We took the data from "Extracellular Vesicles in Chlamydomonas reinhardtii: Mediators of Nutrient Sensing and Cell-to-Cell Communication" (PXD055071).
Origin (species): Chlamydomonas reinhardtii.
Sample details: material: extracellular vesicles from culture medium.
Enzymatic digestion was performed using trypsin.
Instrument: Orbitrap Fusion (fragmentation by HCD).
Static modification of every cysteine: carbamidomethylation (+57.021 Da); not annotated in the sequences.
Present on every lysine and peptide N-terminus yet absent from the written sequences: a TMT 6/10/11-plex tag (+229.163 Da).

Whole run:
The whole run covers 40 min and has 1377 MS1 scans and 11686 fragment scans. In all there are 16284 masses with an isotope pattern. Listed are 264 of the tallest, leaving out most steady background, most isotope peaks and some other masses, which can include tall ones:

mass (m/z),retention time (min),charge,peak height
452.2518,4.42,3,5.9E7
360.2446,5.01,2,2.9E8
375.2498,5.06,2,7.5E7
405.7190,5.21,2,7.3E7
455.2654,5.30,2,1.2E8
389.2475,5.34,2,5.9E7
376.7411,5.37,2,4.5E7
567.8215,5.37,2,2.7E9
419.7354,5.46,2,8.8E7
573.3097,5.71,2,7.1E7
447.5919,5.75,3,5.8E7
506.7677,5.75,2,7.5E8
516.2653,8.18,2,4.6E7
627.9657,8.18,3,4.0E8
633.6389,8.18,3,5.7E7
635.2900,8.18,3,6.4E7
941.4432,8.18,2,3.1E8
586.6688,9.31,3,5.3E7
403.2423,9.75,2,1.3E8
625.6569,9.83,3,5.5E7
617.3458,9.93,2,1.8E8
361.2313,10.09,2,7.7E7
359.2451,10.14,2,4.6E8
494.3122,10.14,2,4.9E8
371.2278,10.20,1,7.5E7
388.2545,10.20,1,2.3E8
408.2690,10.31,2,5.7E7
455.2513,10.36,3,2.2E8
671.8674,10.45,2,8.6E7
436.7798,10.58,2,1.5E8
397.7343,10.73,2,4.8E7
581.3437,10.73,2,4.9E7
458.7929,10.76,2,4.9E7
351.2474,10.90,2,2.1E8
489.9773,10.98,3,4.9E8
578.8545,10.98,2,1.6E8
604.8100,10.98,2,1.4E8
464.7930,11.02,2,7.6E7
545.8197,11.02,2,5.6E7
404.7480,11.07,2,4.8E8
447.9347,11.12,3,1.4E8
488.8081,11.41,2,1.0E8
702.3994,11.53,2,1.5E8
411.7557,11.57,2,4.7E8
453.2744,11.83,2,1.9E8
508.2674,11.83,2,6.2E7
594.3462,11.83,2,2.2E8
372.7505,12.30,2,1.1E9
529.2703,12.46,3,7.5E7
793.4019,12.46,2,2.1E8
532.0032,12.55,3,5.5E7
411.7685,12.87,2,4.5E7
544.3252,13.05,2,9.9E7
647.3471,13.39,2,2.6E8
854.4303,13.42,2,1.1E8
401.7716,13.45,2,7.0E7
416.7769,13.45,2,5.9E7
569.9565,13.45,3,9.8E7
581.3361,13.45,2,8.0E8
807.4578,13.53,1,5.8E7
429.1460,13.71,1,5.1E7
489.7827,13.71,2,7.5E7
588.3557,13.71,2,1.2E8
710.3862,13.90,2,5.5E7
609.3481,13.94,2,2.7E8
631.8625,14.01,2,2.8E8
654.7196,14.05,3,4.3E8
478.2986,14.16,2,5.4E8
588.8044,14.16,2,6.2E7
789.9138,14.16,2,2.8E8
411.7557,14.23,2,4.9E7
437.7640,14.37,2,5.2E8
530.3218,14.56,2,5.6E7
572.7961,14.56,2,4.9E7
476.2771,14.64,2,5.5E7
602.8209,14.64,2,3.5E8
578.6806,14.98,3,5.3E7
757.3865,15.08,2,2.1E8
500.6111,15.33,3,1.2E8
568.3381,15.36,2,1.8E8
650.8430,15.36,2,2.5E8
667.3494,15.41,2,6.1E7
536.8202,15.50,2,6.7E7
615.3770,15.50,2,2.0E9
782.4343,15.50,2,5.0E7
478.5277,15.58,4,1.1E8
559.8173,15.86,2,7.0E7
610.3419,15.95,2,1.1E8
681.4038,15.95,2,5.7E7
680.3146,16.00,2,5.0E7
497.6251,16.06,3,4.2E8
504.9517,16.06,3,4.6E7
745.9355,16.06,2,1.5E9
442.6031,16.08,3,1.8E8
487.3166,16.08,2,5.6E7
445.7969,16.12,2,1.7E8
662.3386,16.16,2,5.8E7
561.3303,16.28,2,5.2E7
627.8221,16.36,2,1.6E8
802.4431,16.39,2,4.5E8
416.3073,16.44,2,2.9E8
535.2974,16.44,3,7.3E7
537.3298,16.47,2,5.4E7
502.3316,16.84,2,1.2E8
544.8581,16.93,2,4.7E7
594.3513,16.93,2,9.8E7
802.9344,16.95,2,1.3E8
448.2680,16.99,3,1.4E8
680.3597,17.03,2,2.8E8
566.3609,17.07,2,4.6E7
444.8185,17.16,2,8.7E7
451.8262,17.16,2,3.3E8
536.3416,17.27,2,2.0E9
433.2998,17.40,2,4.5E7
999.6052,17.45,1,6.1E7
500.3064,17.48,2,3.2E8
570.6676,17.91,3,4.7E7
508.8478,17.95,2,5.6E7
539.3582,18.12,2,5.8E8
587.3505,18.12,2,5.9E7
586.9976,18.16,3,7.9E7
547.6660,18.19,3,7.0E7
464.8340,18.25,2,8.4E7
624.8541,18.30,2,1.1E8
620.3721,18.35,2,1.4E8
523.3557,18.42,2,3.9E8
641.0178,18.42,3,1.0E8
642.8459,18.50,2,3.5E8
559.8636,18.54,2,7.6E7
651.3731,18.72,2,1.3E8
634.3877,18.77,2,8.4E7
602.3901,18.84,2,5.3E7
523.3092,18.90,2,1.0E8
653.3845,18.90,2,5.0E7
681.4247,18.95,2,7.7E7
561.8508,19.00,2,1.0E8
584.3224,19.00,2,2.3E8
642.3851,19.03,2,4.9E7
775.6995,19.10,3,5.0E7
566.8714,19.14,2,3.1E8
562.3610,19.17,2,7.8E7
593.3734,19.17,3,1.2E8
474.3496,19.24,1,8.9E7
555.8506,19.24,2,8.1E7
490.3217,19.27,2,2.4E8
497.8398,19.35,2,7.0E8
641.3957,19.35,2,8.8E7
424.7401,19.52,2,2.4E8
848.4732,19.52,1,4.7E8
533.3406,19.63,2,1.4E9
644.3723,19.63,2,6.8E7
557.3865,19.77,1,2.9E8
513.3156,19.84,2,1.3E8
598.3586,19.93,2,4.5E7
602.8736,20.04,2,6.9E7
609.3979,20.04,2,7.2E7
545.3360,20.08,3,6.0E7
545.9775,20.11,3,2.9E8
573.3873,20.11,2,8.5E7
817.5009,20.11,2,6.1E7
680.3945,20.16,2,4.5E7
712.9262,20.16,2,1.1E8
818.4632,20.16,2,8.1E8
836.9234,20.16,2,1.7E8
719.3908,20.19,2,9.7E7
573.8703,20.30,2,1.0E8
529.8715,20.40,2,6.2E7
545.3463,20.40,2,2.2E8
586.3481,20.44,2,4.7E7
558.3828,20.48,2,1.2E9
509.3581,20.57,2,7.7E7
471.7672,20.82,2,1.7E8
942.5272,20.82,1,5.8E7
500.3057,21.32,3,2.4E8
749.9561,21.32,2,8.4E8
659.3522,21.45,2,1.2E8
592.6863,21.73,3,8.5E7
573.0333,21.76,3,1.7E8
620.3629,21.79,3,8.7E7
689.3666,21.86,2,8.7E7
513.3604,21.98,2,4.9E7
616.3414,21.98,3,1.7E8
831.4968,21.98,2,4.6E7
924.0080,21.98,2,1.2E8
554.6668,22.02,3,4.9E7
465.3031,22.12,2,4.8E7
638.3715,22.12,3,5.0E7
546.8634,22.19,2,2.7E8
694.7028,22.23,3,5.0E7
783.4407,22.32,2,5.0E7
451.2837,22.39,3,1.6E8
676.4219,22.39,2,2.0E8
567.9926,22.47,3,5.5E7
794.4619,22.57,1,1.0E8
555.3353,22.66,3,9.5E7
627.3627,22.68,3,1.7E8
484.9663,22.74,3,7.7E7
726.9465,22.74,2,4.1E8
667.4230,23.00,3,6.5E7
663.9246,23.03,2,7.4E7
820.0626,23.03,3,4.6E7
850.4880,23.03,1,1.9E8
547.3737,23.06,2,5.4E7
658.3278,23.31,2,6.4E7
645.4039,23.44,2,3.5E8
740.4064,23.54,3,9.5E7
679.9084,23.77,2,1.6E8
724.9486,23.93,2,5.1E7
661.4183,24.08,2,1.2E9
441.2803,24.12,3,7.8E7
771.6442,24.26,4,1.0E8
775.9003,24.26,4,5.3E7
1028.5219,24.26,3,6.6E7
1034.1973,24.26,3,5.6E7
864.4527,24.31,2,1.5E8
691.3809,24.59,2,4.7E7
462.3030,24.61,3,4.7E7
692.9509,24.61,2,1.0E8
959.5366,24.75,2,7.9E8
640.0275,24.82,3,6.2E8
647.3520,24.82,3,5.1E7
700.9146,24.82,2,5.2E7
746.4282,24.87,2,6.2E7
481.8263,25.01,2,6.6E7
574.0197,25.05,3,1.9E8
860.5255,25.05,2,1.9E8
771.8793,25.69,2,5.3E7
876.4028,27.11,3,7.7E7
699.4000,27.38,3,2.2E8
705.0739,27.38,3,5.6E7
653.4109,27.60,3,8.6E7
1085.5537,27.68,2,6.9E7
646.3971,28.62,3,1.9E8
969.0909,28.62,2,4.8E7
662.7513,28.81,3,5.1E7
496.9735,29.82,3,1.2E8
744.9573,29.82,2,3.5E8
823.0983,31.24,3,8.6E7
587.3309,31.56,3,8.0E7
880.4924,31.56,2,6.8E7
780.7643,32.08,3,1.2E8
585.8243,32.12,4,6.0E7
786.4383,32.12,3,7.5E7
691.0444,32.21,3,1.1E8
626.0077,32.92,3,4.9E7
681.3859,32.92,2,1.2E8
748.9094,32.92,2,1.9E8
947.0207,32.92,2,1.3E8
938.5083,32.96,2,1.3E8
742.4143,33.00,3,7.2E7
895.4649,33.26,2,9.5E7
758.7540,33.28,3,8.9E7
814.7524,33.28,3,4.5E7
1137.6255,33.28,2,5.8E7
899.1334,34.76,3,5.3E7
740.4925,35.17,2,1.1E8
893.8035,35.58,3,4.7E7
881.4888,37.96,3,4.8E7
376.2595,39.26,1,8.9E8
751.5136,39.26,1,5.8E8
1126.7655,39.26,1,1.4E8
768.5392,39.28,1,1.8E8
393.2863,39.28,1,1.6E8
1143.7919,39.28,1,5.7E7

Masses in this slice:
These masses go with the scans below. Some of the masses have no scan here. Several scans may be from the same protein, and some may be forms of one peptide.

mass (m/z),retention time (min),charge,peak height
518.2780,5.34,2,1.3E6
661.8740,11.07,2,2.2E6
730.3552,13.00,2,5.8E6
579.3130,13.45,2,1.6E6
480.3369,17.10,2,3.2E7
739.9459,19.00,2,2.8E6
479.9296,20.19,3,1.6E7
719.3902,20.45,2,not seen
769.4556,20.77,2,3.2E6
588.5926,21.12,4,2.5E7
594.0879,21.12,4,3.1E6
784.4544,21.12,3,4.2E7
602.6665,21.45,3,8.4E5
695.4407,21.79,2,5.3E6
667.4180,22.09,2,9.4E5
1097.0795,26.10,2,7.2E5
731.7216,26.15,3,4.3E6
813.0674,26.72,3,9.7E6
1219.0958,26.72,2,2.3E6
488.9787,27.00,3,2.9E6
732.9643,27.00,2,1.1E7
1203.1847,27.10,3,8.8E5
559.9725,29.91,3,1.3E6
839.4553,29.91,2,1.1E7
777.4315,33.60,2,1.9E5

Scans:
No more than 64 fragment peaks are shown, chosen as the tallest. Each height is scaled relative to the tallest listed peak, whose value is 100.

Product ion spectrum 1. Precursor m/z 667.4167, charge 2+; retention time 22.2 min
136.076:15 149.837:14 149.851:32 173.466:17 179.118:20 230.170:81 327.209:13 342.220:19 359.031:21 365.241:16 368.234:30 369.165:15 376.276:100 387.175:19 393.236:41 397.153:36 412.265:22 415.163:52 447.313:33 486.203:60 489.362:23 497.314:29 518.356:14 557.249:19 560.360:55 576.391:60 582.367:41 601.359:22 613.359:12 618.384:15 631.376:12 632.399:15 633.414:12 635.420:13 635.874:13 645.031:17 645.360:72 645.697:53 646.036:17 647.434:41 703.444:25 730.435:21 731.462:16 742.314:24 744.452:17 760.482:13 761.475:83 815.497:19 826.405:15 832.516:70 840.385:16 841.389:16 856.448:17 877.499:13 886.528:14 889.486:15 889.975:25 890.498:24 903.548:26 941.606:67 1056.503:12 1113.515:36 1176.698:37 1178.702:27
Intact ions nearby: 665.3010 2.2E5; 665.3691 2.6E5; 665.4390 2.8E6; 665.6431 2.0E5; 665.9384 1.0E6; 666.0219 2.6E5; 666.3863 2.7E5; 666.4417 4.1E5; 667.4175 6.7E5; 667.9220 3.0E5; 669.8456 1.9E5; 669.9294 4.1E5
Annotated peaks: 376.276 (y1 +K) | 618.384 (y3 +NQ) | 731.462 (y4 +L) | 941.606 (y6 +PL) | 393.236 (b1 +Y) | 601.359 (y3-NH3) | 365.241 (a1) | 136.076 (immonium Y) | 230.170 (whole tag)
Best hit: YPLLNQK
Match confidence: 90%

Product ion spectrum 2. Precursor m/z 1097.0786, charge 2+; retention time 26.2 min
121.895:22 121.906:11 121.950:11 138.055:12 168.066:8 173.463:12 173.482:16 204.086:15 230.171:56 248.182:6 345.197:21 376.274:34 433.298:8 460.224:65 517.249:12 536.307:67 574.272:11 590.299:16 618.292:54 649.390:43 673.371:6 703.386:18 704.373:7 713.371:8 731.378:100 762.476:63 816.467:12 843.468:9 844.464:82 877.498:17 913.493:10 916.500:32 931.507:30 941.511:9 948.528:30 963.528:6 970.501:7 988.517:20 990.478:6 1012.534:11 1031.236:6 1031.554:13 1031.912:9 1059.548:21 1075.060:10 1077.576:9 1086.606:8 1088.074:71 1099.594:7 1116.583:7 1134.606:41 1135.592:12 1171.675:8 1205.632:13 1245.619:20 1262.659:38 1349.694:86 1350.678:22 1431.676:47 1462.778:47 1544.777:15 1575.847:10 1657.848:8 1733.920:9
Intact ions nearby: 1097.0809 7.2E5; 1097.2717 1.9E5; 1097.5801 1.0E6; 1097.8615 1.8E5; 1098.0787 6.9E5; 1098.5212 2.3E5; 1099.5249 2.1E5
Annotated peaks: 376.274 (y1 +K) | 536.307 (y2 +C) | 649.390 (y3 +I) | 762.476 (y4 +I) | 877.498 (y5 +D) | 948.528 (y6 +A) | 1077.576 (y7 +E) | 1134.606 (y8 +G) | 1205.632 (y9 +A) | 1262.659 (y10 +G) | 1349.694 (y11 +S) | 1462.778 (y12 +I) | 1575.847 (y13 +I) | 1733.920 (y15 +GT) | 345.197 (b1 +D) | 460.224 (b2 +D) | 517.249 (b3 +G) | 618.292 (b4 +T) | 731.378 (b5 +I) | 844.464 (b6 +I) | 931.507 (b7 +S) | 988.517 (b8 +G) | 1059.548 (b9 +A) | 1116.583 (b10 +G) | 1245.619 (b11 +E) | 1431.676 (b13 +AD) | 1544.777 (b14 +I) | 1657.848 (b15 +I) | 713.371 (b5-H2O) | 913.493 (b7-H2O) | 970.501 (b8-H2O) | 590.299 (a4) | 703.386 (a5) | 816.467 (a6) | 1031.554 (a9) | 1088.074 (precursor-H2O 2+) | 230.171 (whole tag)
Best hit: DDGTIISGAGEADIICK
Match confidence: 99%

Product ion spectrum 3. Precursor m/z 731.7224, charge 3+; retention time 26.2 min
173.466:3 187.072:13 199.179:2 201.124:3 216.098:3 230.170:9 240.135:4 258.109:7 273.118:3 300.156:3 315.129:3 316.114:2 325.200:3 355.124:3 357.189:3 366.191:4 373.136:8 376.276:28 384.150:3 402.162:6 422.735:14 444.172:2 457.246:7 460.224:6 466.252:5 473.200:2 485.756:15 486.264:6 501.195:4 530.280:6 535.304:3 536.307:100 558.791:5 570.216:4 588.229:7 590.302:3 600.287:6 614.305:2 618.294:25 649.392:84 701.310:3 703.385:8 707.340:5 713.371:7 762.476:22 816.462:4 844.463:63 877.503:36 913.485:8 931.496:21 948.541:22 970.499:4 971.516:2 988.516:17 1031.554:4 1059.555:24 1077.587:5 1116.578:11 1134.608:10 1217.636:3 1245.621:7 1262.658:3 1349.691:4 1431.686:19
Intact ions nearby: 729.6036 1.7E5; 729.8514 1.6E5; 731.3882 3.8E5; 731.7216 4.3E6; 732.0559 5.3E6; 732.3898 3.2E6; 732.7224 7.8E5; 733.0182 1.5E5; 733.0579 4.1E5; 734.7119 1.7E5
Same neutral mass as scan 2, in a different charge state and at about the same time. Recurring here: that scan's y3, y4, y5, y6, y7, y8, y10 and y11.
Annotated peaks: 376.276 (y1 +K) | 536.307 (y2 +C) | 649.392 (y3 +I) | 325.200 (y3 2+) | 762.476 (y4 +I) | 877.503 (y5 +D) | 948.541 (y6 +A) | 1077.587 (y7 +E) | 1134.608 (y8 +G) | 1262.658 (y10 +GA) | 1349.691 (y11 +S) | 460.224 (b2 +DD) | 618.294 (b4 +GT) | 844.463 (b6 +II) | 931.496 (b7 +S) | 988.516 (b8 +G) | 1059.555 (b9 +A) | 1116.578 (b10 +G) | 1245.621 (b11 +E) | 1431.686 (b13 +AD) | 600.287 (b4-H2O) | 713.371 (b5-H2O) | 913.485 (b7-H2O) | 970.499 (b8-H2O) | 590.302 (a4) | 1031.554 (a9) | 187.072 (internal GE) | 201.124 (internal IS) | 216.098 (internal SGA) | 258.109 (internal AGE) | 273.118 (internal SGAG) | 300.156 (internal ADI) | 315.129 (internal GAGE) | 316.114 (internal EAD) | 373.136 (internal GEAD) | 230.170 (whole tag)
Best hit: DDGTIISGAGEADIICK
Match confidence: 99%

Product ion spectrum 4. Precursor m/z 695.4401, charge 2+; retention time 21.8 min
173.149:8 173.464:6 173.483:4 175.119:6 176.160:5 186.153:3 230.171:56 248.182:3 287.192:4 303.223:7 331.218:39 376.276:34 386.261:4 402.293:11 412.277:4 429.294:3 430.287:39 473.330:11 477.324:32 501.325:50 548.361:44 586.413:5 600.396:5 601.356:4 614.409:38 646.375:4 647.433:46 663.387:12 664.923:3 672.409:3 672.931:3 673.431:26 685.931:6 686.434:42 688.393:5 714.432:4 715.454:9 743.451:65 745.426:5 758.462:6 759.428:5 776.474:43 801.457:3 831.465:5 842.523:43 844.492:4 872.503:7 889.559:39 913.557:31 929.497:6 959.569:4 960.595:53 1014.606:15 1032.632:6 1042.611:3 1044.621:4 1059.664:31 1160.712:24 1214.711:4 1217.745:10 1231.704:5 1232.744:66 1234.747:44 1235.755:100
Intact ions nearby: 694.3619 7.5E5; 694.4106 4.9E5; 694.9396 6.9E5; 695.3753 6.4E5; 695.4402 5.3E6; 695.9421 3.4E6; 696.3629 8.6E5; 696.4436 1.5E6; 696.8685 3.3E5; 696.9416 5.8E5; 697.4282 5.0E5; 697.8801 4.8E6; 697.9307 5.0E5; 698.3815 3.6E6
Annotated peaks: 376.276 (y1 +K) | 477.324 (y2 +T) | 548.361 (y3 +A) | 647.433 (y4 +V) | 776.474 (y5 +E) | 889.559 (y6 +L) | 960.595 (y7 +A) | 1059.664 (y8 +V) | 331.218 (b1 +T) | 430.287 (b2 +V) | 501.325 (b3 +A) | 614.409 (b4 +L) | 743.451 (b5 +E) | 842.523 (b6 +V) | 913.557 (b7 +A) | 1014.606 (b8 +T) | 758.462 (y5-H2O) | 412.277 (b2-H2O) | 303.223 (a1) | 402.293 (a2) | 473.330 (a3) | 586.413 (a4) | 715.454 (a5) | 686.434 (precursor-H2O 2+) | 230.171 (whole tag)
Best hit: TVALEVATK
Match confidence: 99%

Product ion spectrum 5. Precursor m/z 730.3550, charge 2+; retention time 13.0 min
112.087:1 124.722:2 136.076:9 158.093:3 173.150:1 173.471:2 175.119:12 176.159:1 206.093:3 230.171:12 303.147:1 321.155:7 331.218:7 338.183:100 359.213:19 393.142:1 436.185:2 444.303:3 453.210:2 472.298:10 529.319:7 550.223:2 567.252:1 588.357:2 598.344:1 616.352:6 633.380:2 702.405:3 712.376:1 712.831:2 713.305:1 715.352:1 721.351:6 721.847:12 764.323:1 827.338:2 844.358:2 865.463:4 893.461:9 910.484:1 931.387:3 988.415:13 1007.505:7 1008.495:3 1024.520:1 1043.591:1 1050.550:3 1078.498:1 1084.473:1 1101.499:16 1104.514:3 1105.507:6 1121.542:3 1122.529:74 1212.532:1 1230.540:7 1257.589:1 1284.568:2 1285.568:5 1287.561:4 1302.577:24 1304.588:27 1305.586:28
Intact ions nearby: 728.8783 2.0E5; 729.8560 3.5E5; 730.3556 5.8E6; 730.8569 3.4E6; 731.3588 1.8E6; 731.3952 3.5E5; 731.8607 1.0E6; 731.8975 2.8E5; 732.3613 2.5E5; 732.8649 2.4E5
Annotated peaks: 175.119 (y1 +R) | 338.183 (y2 +Y) | 453.210 (y3 +D) | 567.252 (y4 +N) | 844.358 (y6 +NY) | 931.387 (y7 +S) | 988.415 (y8 +G) | 1101.499 (y9 +L) | 359.213 (b1 +E) | 472.298 (b2 +L) | 529.319 (b3 +G) | 616.352 (b4 +S) | 893.461 (b6 +NY) | 1007.505 (b7 +N) | 1122.529 (b8 +D) | 158.093 (y1-NH3) | 321.155 (y2-NH3) | 436.185 (y3-NH3) | 550.223 (y4-NH3) | 827.338 (y6-NH3) | 1084.473 (y9-NH3) | 598.344 (b4-H2O) | 1104.514 (b8-H2O) | 1105.507 (b8-NH3) | 331.218 (a1) | 444.303 (a2) | 588.357 (a4) | 865.463 (a6) | 721.351 (precursor-H2O 2+) | 721.847 (precursor-NH3 2+) | 393.142 (internal YND) | 112.087 (immonium R-NH3) | 136.076 (immonium Y) | 230.171 (whole tag)
Best hit: ELGSNYNDYR
Match confidence: 99%

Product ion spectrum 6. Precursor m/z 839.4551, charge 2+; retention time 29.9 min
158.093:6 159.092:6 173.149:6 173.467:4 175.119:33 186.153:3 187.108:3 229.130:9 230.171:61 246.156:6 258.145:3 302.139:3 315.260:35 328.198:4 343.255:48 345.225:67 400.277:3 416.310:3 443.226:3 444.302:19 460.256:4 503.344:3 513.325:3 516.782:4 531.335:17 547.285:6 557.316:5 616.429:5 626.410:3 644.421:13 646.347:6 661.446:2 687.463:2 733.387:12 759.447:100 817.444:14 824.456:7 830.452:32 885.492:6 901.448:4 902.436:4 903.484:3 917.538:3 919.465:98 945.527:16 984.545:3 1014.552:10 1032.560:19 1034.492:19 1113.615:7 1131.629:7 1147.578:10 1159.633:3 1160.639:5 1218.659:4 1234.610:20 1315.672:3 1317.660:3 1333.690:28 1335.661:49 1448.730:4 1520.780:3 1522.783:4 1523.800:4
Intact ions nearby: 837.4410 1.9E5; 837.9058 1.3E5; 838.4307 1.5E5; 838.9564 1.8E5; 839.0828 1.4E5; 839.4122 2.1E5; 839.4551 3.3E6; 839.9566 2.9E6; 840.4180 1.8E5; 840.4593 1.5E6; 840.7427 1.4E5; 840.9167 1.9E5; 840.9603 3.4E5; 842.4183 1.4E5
Annotated peaks: 175.119 (y1 +R) | 246.156 (y2 +A) | 345.225 (y3 +V) | 460.256 (y4 +D) | 547.285 (y5 +S) | 646.347 (y6 +V) | 733.387 (y7 +S) | 919.465 (y8 +W) | 1034.492 (y9 +D) | 1147.578 (y10 +L) | 1234.610 (y11 +S) | 1335.661 (y12 +T) | 343.255 (b1 +I) | 444.302 (b2 +T) | 531.335 (b3 +S) | 644.421 (b4 +L) | 759.447 (b5 +D) | 945.527 (b6 +W) | 1032.560 (b7 +S) | 1131.629 (b8 +V) | 1218.659 (b9 +S) | 1333.690 (b10 +D) | 158.093 (y1-NH3) | 229.130 (y2-NH3) | 328.198 (y3-NH3) | 443.226 (y4-NH3) | 901.448 (y8-H2O) | 902.436 (y8-NH3) | 513.325 (b3-H2O) | 626.410 (b4-H2O) | 1014.552 (b7-H2O) | 1113.615 (b8-H2O) | 1315.672 (b10-H2O) | 315.260 (a1) | 416.310 (a2) | 503.344 (a3) | 616.429 (a4) | 917.538 (a6) | 830.452 (precursor-H2O 2+) | 187.108 (internal SV) | 159.092 (immonium W) | 230.171 (whole tag)
Best hit: ITSLDWSVSDVAR
Match confidence: 99%

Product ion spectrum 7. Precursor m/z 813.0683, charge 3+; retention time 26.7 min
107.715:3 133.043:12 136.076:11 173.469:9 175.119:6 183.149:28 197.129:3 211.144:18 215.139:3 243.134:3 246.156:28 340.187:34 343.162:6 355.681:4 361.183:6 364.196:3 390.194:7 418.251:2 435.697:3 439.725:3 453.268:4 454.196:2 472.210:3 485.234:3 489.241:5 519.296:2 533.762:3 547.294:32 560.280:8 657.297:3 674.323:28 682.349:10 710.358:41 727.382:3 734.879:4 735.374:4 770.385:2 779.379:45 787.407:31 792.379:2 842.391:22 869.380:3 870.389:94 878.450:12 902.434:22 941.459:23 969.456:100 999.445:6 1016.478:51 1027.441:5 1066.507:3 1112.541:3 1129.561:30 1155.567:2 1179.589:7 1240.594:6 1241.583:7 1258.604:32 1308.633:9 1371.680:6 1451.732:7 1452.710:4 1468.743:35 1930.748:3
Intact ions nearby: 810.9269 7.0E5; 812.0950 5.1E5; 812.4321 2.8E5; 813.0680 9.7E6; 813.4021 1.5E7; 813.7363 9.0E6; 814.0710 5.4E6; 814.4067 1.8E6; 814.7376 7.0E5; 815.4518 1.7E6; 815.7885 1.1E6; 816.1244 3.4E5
Annotated peaks: 175.119 (y1 +R) | 246.156 (y2 +A) | 361.183 (y3 +D) | 489.241 (y4 +Q) | 560.280 (y5 +A) | 674.323 (y6 +N) | 787.407 (y7 +I) | 902.434 (y8 +D) | 1016.478 (y9 +N) | 1129.561 (y10 +I) | 1258.604 (y11 +E) | 1371.680 (y12 +I) | 1468.743 (y13 +P) | 734.879 (y13 2+) | 418.251 (b2 +TS) | 547.294 (b3 +E) | 710.358 (b4 +Y) | 870.389 (b5 +C) | 969.456 (b6 +V) | 1066.507 (b7 +P) | 1179.589 (b8 +I) | 1308.633 (b9 +E) | 657.297 (y6-NH3) | 770.385 (y7-NH3) | 999.445 (y9-NH3) | 1112.541 (y10-NH3) | 1240.594 (y11-H2O) | 1241.583 (y11-NH3) | 519.296 (a3) | 842.391 (a5) | 941.459 (a6) | 183.149 (internal PI-CO) | 197.129 (internal VP) | 211.144 (internal PI) | 215.139 (internal IE-CO) | 243.134 (internal IE) | 340.187 (internal PIE) | 343.162 (internal IND) | 133.043 (immonium C(cam)) | 136.076 (immonium Y) | 735.374 (y13 2+ 13C)
Best hit: TSEYCVPIEINDINAQDAR
Match confidence: 99%

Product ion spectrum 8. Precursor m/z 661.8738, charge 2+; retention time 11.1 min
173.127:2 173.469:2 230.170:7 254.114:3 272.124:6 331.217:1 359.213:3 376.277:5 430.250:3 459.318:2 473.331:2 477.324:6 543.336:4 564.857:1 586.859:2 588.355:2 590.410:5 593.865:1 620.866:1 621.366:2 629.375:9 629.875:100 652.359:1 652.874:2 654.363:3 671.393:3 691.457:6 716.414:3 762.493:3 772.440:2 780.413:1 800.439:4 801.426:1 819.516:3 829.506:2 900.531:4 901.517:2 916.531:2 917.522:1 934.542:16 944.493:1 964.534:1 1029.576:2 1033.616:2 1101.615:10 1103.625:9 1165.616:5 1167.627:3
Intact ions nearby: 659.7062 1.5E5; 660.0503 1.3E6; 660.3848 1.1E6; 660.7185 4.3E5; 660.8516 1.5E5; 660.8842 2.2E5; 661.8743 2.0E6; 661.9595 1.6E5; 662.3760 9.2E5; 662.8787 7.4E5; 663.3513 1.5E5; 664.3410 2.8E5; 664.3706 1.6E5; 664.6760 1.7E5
Annotated peaks: 376.277 (y1 +K) | 652.359 (y3 +EM(ox)) | 780.413 (y4 +Q) | 964.534 (y6 +AL) | 359.213 (b1 +E) | 430.250 (b2 +A) | 543.336 (b3 +L) | 671.393 (b4 +Q) | 800.439 (b5 +E) | 588.355 (y3-CH4SO) | 716.414 (y4-CH4SO) | 900.531 (y6-CH4SO) | 654.363 (b4-NH3) | 331.217 (a1) | 772.440 (a5) | 629.875 (precursor-CH4SO 2+) | 652.874 (precursor-H2O 2+) | 230.170 (whole tag)
Best hit: EALQEM(ox)K
Match confidence: 90%

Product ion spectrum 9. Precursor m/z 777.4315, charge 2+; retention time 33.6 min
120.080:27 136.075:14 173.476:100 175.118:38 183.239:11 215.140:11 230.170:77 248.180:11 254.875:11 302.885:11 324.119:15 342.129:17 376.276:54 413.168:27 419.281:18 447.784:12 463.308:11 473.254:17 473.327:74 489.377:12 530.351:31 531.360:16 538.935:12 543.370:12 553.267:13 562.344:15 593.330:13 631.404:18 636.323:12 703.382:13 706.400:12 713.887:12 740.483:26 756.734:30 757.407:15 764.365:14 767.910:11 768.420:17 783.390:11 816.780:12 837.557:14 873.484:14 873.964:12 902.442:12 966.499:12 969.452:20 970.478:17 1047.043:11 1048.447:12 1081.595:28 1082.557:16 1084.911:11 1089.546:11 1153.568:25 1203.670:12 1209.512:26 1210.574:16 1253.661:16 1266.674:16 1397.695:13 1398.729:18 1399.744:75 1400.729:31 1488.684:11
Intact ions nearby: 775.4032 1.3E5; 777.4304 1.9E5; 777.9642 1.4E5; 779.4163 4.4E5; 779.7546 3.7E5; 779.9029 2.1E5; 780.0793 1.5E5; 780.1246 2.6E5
Annotated peaks: 175.118 (y1 +R) | 1081.595 (y9) | 1253.661 (y11 +GD) | 473.254 (b3 +AGD) | 636.323 (b4 +Y) | 783.390 (b5 +F) | 969.452 (b7 +GE) | 1082.557 (b8 +L) | 1153.568 (b9 +A) | 1266.674 (b10 +L) | 768.420 (precursor-H2O 2+) | 120.080 (immonium F) | 136.075 (immonium Y) | 230.170 (whole tag)
Best hit: AGDYFGELALLR
Match confidence: 95%

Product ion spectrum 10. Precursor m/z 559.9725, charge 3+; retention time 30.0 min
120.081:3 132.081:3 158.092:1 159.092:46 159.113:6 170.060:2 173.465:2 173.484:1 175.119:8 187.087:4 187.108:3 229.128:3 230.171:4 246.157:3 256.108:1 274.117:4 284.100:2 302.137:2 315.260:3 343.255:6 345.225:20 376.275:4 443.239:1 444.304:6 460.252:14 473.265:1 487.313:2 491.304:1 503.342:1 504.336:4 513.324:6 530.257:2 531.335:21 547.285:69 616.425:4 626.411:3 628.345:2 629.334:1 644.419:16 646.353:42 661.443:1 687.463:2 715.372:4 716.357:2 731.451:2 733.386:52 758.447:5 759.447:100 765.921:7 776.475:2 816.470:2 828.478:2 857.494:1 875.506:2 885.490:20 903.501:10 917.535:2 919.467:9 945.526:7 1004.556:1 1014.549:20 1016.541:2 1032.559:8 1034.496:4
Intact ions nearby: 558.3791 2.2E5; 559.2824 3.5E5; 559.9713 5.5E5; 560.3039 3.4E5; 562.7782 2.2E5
The same neutral mass as scan 6, at another charge and at about the same time. The peaks in common include scan 6's y2, y3, y4, y5, y6, y7, y8 and y9.
Annotated peaks: 175.119 (y1 +R) | 246.157 (y2 +A) | 345.225 (y3 +V) | 460.252 (y4 +D) | 547.285 (y5 +S) | 646.353 (y6 +V) | 733.386 (y7 +S) | 919.467 (y8 +W) | 1034.496 (y9 +D) | 343.255 (b1 +I) | 444.304 (b2 +T) | 531.335 (b3 +S) | 644.419 (b4 +L) | 759.447 (b5 +D) | 945.526 (b6 +W) | 1032.559 (b7 +S) | 158.092 (y1-NH3) | 229.128 (y2-NH3) | 530.257 (y5-NH3) | 628.345 (y6-H2O) | 715.372 (y7-H2O) | 716.357 (y7-NH3) | 513.324 (b3-H2O) | 626.411 (b4-H2O) | 1014.549 (b7-H2O) | 315.260 (a1) | 503.342 (a3) | 616.425 (a4) | 731.451 (a5) | 917.535 (a6) | 159.113 (internal SV-CO) | 187.108 (internal SV) | 256.108 (internal WS-H2O) | 274.117 (internal WS) | 302.137 (internal VSD) | 159.092 (immonium W) | 230.171 (whole tag)
Best hit: ITSLDWSVSDVAR
Match confidence: 99%

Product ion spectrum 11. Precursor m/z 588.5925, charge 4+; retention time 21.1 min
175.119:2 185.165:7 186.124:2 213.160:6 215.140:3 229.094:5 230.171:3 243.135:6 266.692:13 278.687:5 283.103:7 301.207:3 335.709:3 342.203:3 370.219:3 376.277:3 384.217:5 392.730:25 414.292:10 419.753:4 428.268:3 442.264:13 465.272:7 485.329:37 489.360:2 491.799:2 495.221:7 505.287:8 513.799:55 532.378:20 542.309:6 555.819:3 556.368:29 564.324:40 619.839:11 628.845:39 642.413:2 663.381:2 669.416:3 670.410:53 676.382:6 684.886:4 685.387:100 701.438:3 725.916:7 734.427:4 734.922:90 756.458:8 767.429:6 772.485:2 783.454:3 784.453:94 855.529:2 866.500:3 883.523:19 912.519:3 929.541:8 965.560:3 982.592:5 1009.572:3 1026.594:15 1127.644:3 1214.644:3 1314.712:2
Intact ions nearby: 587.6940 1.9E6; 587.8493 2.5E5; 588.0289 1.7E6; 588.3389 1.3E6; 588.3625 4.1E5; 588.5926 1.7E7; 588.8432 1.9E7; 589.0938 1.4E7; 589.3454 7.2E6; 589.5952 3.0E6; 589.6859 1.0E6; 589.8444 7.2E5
Annotated peaks: 175.119 (y1 +R) | 532.378 (y2 +K) | 266.692 (y2 2+) | 929.541 (y6) | 465.272 (y6 2+) | 1026.594 (y7 +P) | 513.799 (y7 2+) | 1127.644 (y8 +T) | 564.324 (y8 2+) | 628.845 (y9 2+ +E) | 685.387 (y10 2+ +L) | 734.922 (y11 2+ +V) | 301.207 (b1 +A) | 414.292 (b2 +I) | 485.329 (b3 +A) | 556.368 (b4 +A) | 670.410 (b5 +N) | 784.453 (b6 +N) | 883.523 (b7 +V) | 982.592 (b8 +V) | 912.519 (y6-NH3) | 1009.572 (y7-NH3) | 505.287 (y7-NH3 2+) | 619.839 (y9-H2O 2+) | 676.382 (y10-H2O 2+) | 725.916 (y11-H2O 2+) | 767.429 (b6-NH3) | 866.500 (b7-NH3) | 965.560 (b8-NH3) | 642.413 (a5) | 756.458 (a6) | 855.529 (a7) | 185.165 (internal VL-CO) | 213.160 (internal VL) | 215.140 (internal LE-CO) | 229.094 (internal NN) | 243.135 (internal LE) | 342.203 (internal VLE) | 495.221 (internal PPNAD) | 230.171 (whole tag)
Best hit: AIAANNVVLETPPNADKR
Match confidence: 99%

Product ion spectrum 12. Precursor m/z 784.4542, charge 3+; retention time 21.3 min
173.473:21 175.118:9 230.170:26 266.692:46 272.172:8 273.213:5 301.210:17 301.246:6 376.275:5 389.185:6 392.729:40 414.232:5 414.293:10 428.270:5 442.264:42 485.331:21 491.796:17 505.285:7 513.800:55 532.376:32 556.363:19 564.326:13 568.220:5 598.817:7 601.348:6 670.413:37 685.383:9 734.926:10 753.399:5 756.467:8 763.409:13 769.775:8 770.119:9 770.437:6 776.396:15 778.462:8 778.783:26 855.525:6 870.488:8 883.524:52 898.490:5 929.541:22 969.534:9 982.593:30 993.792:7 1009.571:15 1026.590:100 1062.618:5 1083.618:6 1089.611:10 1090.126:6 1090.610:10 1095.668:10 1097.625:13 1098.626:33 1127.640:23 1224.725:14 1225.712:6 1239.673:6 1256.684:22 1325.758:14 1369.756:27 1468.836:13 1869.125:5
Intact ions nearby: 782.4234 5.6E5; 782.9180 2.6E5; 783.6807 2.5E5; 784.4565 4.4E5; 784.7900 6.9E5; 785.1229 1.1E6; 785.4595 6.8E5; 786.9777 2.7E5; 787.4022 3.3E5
Same neutral mass as scan 11, in a different charge state and at about the same time. The peaks in common include scan 11's y2 2+, y6, y7, y7 2+, y8, y8 2+, y10 2+ and y11 2+.
Annotated peaks: 175.118 (y1 +R) | 532.376 (y2 +K) | 266.692 (y2 2+) | 929.541 (y6) | 1026.590 (y7 +P) | 513.800 (y7 2+) | 1127.640 (y8 +T) | 564.326 (y8 2+) | 1256.684 (y9 +E) | 1369.756 (y10 +L) | 685.383 (y10 2+) | 1468.836 (y11 +V) | 734.926 (y11 2+) | 898.490 (y14 2+ +NNV) | 969.534 (y16 2+ +AA) | 301.210 (b1 +A) | 414.293 (b2 +I) | 485.331 (b3 +A) | 556.363 (b4 +A) | 670.413 (b5 +N) | 883.524 (b7 +NV) | 982.593 (b8 +V) | 1095.668 (b9 +L) | 1224.725 (b10 +E) | 1325.758 (b11 +T) | 1009.571 (y7-NH3) | 505.285 (y7-NH3 2+) | 1239.673 (y9-NH3) | 273.213 (a1) | 855.525 (a7) | 778.462 (precursor-H2O 3+) | 778.783 (precursor-NH3 3+) | 230.170 (whole tag)
Best hit: AIAANNVVLETPPNADKR
Match confidence: 99%

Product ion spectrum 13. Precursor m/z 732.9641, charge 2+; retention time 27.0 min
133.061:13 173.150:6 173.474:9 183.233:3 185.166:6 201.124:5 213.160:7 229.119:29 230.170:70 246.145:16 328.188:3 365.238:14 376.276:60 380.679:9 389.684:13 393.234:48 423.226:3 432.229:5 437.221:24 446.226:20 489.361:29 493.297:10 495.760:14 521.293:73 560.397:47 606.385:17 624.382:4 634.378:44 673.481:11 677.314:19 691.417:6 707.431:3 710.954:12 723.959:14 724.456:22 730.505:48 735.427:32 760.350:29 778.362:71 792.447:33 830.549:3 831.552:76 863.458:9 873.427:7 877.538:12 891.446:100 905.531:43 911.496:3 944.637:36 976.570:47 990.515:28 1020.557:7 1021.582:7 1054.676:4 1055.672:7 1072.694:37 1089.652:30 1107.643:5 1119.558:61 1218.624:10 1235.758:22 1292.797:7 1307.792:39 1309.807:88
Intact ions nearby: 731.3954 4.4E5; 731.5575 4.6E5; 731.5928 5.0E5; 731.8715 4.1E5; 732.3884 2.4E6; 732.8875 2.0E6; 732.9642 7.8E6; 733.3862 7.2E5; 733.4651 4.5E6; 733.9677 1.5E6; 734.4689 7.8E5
Annotated peaks: 376.276 (y1 +K) | 489.361 (y2 +I) | 560.397 (y3 +A) | 673.481 (y4 +I) | 730.505 (y5 +G) | 831.552 (y6 +T) | 944.637 (y7 +I) | 1072.694 (y8 +Q) | 393.234 (b1 +Y) | 521.293 (b2 +Q) | 634.378 (b3 +I) | 735.427 (b4 +T) | 792.447 (b5 +G) | 905.531 (b6 +I) | 976.570 (b7 +A) | 1089.652 (b8 +I) | 1054.676 (y8-H2O) | 1055.672 (y8-NH3) | 365.238 (a1) | 493.297 (a2) | 606.385 (a3) | 707.431 (a4) | 877.538 (a6) | 723.959 (precursor-H2O 2+) | 724.456 (precursor-NH3 2+) | 230.170 (whole tag)
Best hit: YQITGIAIK
Match confidence: 99%

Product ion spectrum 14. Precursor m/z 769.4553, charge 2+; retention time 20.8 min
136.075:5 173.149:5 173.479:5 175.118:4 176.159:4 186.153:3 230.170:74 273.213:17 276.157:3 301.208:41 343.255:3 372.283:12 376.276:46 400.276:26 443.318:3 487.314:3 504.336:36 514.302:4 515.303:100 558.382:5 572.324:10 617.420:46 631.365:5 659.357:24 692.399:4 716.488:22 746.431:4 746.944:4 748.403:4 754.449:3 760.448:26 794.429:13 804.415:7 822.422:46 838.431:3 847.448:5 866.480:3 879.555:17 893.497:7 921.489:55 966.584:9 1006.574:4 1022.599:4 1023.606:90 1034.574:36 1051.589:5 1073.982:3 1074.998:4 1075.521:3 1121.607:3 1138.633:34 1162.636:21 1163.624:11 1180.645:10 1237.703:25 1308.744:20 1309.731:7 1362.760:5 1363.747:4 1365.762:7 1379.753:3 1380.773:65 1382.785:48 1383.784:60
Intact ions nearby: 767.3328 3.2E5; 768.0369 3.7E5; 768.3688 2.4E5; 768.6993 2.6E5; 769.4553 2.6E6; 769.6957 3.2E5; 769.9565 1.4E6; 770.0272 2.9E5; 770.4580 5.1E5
Annotated peaks: 376.276 (y1 +K) | 504.336 (y2 +Q) | 617.420 (y3 +L) | 716.488 (y4 +V) | 879.555 (y5 +Y) | 966.584 (y6 +S) | 1023.606 (y7 +G) | 1138.633 (y8 +D) | 1237.703 (y9 +V) | 301.208 (b1 +A) | 400.276 (b2 +V) | 515.303 (b3 +D) | 572.324 (b4 +G) | 659.357 (b5 +S) | 822.422 (b6 +Y) | 921.489 (b7 +V) | 1034.574 (b8 +L) | 1162.636 (b9 +Q) | 1006.574 (y7-NH3) | 1121.607 (y8-NH3) | 804.415 (b6-H2O) | 273.213 (a1) | 372.283 (a2) | 487.314 (a3) | 631.365 (a5) | 794.429 (a6) | 893.497 (a7) | 760.448 (precursor-H2O 2+) | 136.075 (immonium Y) | 230.170 (whole tag)
Best hit: AVDGSYVLQK
Match confidence: 99%

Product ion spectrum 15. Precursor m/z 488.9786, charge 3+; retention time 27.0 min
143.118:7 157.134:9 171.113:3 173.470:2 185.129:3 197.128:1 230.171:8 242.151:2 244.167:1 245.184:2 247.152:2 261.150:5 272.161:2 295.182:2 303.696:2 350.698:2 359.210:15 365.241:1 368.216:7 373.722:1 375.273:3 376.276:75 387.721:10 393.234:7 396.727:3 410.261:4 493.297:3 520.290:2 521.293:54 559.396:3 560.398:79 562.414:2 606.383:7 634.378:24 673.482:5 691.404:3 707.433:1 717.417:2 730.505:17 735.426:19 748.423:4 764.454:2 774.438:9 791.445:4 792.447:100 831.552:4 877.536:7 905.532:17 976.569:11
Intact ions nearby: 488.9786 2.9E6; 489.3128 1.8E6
The same neutral mass as scan 13, at another charge and at about the same time. Recurring here: scan 13's b5, b6, b7, y1, y3, y4, y5 and y6.
Annotated peaks: 376.276 (y1 +K) | 245.184 (y2 2+ +I) | 560.398 (y3 +A) | 673.482 (y4 +I) | 730.505 (y5 +G) | 831.552 (y6 +T) | 393.234 (b1 +Y) | 521.293 (b2 +Q) | 634.378 (b3 +I) | 735.426 (b4 +T) | 792.447 (b5 +G) | 905.532 (b6 +I) | 976.569 (b7 +A) | 717.417 (b4-H2O) | 774.438 (b5-H2O) | 365.241 (a1) | 493.297 (a2) | 606.383 (a3) | 707.433 (a4) | 764.454 (a5) | 877.536 (a6) | 143.118 (internal GI-CO) | 157.134 (internal IA-CO) | 171.113 (internal GI) | 185.129 (internal IA) | 242.151 (internal QI) | 272.161 (internal ITG) | 230.171 (whole tag)
Best hit: YQITGIAIK
Match confidence: 99%

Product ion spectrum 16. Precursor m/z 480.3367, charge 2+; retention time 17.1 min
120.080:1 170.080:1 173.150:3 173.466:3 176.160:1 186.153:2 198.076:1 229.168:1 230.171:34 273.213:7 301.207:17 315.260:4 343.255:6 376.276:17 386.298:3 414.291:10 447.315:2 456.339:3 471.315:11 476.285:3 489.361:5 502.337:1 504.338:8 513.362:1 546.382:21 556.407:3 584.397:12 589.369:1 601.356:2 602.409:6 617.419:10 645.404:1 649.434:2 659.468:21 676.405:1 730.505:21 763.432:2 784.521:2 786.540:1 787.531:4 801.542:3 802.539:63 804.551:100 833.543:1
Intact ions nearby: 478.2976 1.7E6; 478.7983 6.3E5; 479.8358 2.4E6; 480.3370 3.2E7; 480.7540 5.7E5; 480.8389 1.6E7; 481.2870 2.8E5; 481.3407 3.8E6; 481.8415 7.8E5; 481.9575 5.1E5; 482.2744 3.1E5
Annotated peaks: nothing assigned
Best hit: none found

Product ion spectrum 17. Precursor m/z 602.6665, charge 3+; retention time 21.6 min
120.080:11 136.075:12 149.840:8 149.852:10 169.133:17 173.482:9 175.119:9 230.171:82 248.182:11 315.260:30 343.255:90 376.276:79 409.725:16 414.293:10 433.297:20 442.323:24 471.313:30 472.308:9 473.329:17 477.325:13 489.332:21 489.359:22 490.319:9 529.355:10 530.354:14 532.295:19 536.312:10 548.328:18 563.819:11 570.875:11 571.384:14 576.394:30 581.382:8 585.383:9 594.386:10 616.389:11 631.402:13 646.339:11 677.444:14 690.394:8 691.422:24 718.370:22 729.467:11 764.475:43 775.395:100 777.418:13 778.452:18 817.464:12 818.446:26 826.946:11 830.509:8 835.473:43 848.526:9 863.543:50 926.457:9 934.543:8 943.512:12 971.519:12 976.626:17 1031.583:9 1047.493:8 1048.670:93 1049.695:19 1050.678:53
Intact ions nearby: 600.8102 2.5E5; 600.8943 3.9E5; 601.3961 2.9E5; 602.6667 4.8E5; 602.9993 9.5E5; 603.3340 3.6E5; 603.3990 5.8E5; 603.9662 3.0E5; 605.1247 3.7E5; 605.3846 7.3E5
Annotated peaks: 376.276 (y1 +K) | 489.359 (y2 +L) | 576.394 (y3 +S) | 691.422 (y4 +N(deam)) | 778.452 (y5 +S) | 835.473 (y6 +G) | 934.543 (y7 +V) | 1031.583 (y8 +P) | 532.295 (b3 +SQS) | 718.370 (b4 +W) | 775.395 (b5 +G) | 971.519 (b7 +PV) | 817.464 (y6-H2O) | 818.446 (y6-NH3) | 409.725 (y6-NH3 2+) | 230.171 (whole tag)
Best hit: SQSWGPVGSN(deam)SLK
Match confidence: 99%

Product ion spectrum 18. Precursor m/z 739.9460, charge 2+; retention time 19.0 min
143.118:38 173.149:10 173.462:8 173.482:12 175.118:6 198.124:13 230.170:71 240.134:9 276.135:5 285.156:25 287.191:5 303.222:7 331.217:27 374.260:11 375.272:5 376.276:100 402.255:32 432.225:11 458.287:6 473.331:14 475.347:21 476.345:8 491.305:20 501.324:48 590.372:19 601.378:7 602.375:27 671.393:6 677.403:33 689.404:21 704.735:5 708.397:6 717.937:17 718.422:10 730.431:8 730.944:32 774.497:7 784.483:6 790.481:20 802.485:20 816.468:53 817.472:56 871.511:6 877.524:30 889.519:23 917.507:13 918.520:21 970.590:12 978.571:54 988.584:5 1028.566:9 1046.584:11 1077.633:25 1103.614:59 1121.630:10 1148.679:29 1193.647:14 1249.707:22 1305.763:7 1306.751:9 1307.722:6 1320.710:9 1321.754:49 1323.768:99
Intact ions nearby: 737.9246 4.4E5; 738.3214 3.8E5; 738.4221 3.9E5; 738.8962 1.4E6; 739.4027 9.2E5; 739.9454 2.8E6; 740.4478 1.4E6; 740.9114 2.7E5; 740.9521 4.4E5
Annotated peaks: nothing assigned
Best hit: not identified

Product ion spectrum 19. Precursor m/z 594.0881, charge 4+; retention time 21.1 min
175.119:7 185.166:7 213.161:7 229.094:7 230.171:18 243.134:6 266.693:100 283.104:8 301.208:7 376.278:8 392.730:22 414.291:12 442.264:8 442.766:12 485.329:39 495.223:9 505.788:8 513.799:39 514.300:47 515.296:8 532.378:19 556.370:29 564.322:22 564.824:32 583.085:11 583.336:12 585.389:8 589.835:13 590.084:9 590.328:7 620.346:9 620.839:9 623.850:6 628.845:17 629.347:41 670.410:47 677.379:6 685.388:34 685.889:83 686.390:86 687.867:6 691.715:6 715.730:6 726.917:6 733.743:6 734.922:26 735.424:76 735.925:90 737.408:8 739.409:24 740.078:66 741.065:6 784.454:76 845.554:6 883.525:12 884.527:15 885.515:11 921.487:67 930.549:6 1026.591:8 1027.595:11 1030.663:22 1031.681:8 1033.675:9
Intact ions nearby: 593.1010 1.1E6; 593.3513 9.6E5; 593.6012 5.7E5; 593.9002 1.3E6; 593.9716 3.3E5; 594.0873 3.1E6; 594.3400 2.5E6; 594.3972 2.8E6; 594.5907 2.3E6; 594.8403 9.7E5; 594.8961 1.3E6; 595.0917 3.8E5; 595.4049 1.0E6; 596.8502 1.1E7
Annotated peaks: nothing assigned
Best hit: not identified

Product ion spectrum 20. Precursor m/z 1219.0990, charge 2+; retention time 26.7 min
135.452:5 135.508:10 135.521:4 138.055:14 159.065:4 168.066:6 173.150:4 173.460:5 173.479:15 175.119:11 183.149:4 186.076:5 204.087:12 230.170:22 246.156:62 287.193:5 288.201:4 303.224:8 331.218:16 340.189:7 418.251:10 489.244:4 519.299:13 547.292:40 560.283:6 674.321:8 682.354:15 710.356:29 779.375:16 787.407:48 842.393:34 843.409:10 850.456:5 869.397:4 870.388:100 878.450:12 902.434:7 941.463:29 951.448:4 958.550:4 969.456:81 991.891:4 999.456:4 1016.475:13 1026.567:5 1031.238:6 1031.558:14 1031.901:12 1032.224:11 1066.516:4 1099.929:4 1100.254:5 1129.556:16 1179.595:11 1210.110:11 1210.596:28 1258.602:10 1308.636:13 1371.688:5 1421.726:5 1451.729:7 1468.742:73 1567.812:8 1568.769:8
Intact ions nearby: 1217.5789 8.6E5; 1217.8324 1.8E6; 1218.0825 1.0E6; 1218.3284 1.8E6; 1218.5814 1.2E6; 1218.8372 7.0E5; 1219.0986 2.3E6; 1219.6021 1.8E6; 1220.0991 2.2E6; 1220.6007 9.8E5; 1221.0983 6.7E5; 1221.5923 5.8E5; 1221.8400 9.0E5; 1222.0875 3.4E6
The same neutral mass as scan 7, at another charge and at about the same time. Shared peaks include that scan's y6, y7, y8, y9, y10, y11, y12 and y13.
Annotated peaks: 175.119 (y1 +R) | 246.156 (y2 +A) | 489.244 (y4 +QD) | 560.283 (y5 +A) | 674.321 (y6 +N) | 787.407 (y7 +I) | 902.434 (y8 +D) | 1016.475 (y9 +N) | 1129.556 (y10 +I) | 1258.602 (y11 +E) | 1371.688 (y12 +I) | 1468.742 (y13 +P) | 1567.812 (y14 +V) | 331.218 (b1 +T) | 418.251 (b2 +S) | 547.292 (b3 +E) | 710.356 (b4 +Y) | 870.388 (b5 +C) | 969.456 (b6 +V) | 1066.516 (b7 +P) | 1179.595 (b8 +I) | 1308.636 (b9 +E) | 1421.726 (b10 +I) | 999.456 (y9-NH3) | 1451.729 (y13-NH3) | 951.448 (b6-H2O) | 303.224 (a1) | 519.299 (a3) | 842.393 (a5) | 941.463 (a6) | 1210.596 (precursor-NH3 2+) | 340.189 (internal PIE) | 230.170 (whole tag)
Best hit: TSEYCVPIEINDINAQDAR
Match confidence: 99%

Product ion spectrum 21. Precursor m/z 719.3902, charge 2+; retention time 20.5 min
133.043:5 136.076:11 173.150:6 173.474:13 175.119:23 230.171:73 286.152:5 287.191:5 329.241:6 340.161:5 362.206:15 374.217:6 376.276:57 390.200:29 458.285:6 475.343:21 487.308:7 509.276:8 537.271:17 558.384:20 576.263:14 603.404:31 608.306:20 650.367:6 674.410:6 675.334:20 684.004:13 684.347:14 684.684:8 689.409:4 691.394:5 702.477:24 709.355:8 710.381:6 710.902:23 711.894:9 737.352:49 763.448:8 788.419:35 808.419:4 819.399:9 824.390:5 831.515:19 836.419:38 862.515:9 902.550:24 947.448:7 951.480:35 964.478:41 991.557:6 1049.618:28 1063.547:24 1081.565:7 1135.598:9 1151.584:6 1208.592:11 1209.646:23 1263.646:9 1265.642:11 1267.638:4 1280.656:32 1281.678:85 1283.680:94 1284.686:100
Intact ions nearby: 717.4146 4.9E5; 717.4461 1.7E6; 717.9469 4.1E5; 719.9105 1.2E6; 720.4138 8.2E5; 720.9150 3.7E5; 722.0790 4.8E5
Annotated peaks: 175.119 (y1 +R) | 374.217 (y3 +AQ) | 487.308 (y4 +I) | 650.367 (y5 +Y) | 763.448 (y6 +L) | 862.515 (y7 +V) | 991.557 (y8 +E) | 1151.584 (y9 +C) | 287.191 (b1 +G) | 576.263 (b3 +CE) | 675.334 (b4 +V) | 788.419 (b5 +L) | 951.480 (b6 +Y) | 1135.598 (b8 +IA) | 1263.646 (b9 +Q) | 286.152 (y2-NH3) | 710.381 (precursor-H2O 2+) | 133.043 (immonium C(cam)) | 136.076 (immonium Y) | 230.171 (whole tag)
Best hit: GCEVLYIAQR
Match confidence: 99%

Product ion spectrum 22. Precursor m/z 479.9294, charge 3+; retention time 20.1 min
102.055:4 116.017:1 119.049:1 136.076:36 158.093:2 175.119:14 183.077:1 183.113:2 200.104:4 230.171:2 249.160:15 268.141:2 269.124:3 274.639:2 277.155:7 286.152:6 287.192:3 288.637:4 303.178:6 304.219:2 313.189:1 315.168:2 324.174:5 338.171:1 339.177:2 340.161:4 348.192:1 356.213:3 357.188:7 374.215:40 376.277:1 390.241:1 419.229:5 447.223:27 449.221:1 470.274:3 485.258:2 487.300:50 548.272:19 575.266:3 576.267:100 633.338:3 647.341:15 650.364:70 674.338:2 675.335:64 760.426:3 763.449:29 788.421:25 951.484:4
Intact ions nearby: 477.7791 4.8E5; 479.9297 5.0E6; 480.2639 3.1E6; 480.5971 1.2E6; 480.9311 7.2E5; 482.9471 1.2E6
The same neutral mass as scan 21, at another charge and at about the same time. Recurring here: scan 21's b4, b5, b6, y1, y3, y4, y5 and y6.
Annotated peaks: 175.119 (y1 +R) | 303.178 (y2 +Q) | 374.215 (y3 +A) | 487.300 (y4 +I) | 650.364 (y5 +Y) | 763.449 (y6 +L) | 287.192 (b1 +G) | 447.223 (b2 +C) | 576.267 (b3 +E) | 675.335 (b4 +V) | 788.421 (b5 +L) | 951.484 (b6 +Y) | 158.093 (y1-NH3) | 286.152 (y2-NH3) | 357.188 (y3-NH3) | 470.274 (y4-NH3) | 633.338 (y5-NH3) | 419.229 (a2) | 548.272 (a3) | 647.341 (a4) | 760.426 (a5) | 200.104 (internal AQ) | 249.160 (internal LY-CO) | 277.155 (internal LY) | 313.189 (internal IAQ) | 348.192 (internal YIA) | 390.241 (internal LYI) | 102.055 (immonium E) | 136.076 (immonium Y) | 230.171 (whole tag)
Best hit: GCEVLYIAQR
Match confidence: 99%

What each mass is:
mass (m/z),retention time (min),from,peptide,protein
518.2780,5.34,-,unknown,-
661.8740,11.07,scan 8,EALQEM(ox)K,Calcium-transporting ATPase (A0A2K3DDM4)
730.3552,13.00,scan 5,ELGSNYNDYR,Calcium-transporting ATPase (A0A2K3DDM4)
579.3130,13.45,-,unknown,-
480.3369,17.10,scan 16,unknown,-
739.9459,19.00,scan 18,unknown,-
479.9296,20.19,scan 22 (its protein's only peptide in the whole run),GCEVLYIAQR,Uncharacterized protein (A8HP72) (rests on one peptide)
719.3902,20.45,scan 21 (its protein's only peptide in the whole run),GCEVLYIAQR,Uncharacterized protein (A8HP72) (rests on one peptide)
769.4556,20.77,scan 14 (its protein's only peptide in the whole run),AVDGSYVLQK,Guanosine nucleotide diphosphate dissociation inhibitor (A8J146) (rests on one peptide)
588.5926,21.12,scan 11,AIAANNVVLETPPNADKR,Pherophorin domain-containing protein (A0A2K3CN56)
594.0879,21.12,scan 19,unknown,-
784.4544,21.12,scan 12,AIAANNVVLETPPNADKR,Pherophorin domain-containing protein (A0A2K3CN56)
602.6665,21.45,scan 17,SQSWGPVGSN(deam)SLK,Pherophorin domain-containing protein (A0A2K3CN56)
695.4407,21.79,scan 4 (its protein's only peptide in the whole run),TVALEVATK,3-oxoacyl-[acyl-carrier-protein] reductase (A8JDL8) (rests on one peptide)
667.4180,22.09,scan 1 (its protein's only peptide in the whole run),YPLLNQK,Uncharacterized protein (A0A2K3DPK1) (rests on one peptide)
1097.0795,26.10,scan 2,DDGTIISGAGEADIICK,Pherophorin domain-containing protein (A0A2K3CN56)
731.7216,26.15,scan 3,DDGTIISGAGEADIICK,Pherophorin domain-containing protein (A0A2K3CN56)
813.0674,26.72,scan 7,TSEYCVPIEINDINAQDAR,Pherophorin domain-containing protein (A0A2K3CN56)
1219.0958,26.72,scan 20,TSEYCVPIEINDINAQDAR,Pherophorin domain-containing protein (A0A2K3CN56)
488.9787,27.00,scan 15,YQITGIAIK,Pherophorin domain-containing protein (A0A2K3CN56)
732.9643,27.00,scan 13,YQITGIAIK,Pherophorin domain-containing protein (A0A2K3CN56)
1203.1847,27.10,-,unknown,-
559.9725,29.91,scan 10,ITSLDWSVSDVAR,Pherophorin domain-containing protein (A0A2K3CN56)
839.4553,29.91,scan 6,ITSLDWSVSDVAR,Pherophorin domain-containing protein (A0A2K3CN56)
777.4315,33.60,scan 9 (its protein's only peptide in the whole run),AGDYFGELALLR,cGMP-dependent protein kinase (A0A2K3DZH4) (rests on one peptide)

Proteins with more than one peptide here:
- Scans 2, 3, 6, 7, 10, 11, 12, 13, 15, 17 and 20: 6 peptides of Pherophorin domain-containing protein (CHLRE_24g755997v5, A0A2K3CN56). These scans cover residues 161-178, 382-398, 510-528, 550-558 and 568-593 of its 648 residues.
- Scans 5 and 8: 2 peptides of Calcium-transporting ATPase (CHLRE_09g388850v5, A0A2K3DDM4). These scans cover residues 460-469 and 673-679 of its 1168 residues.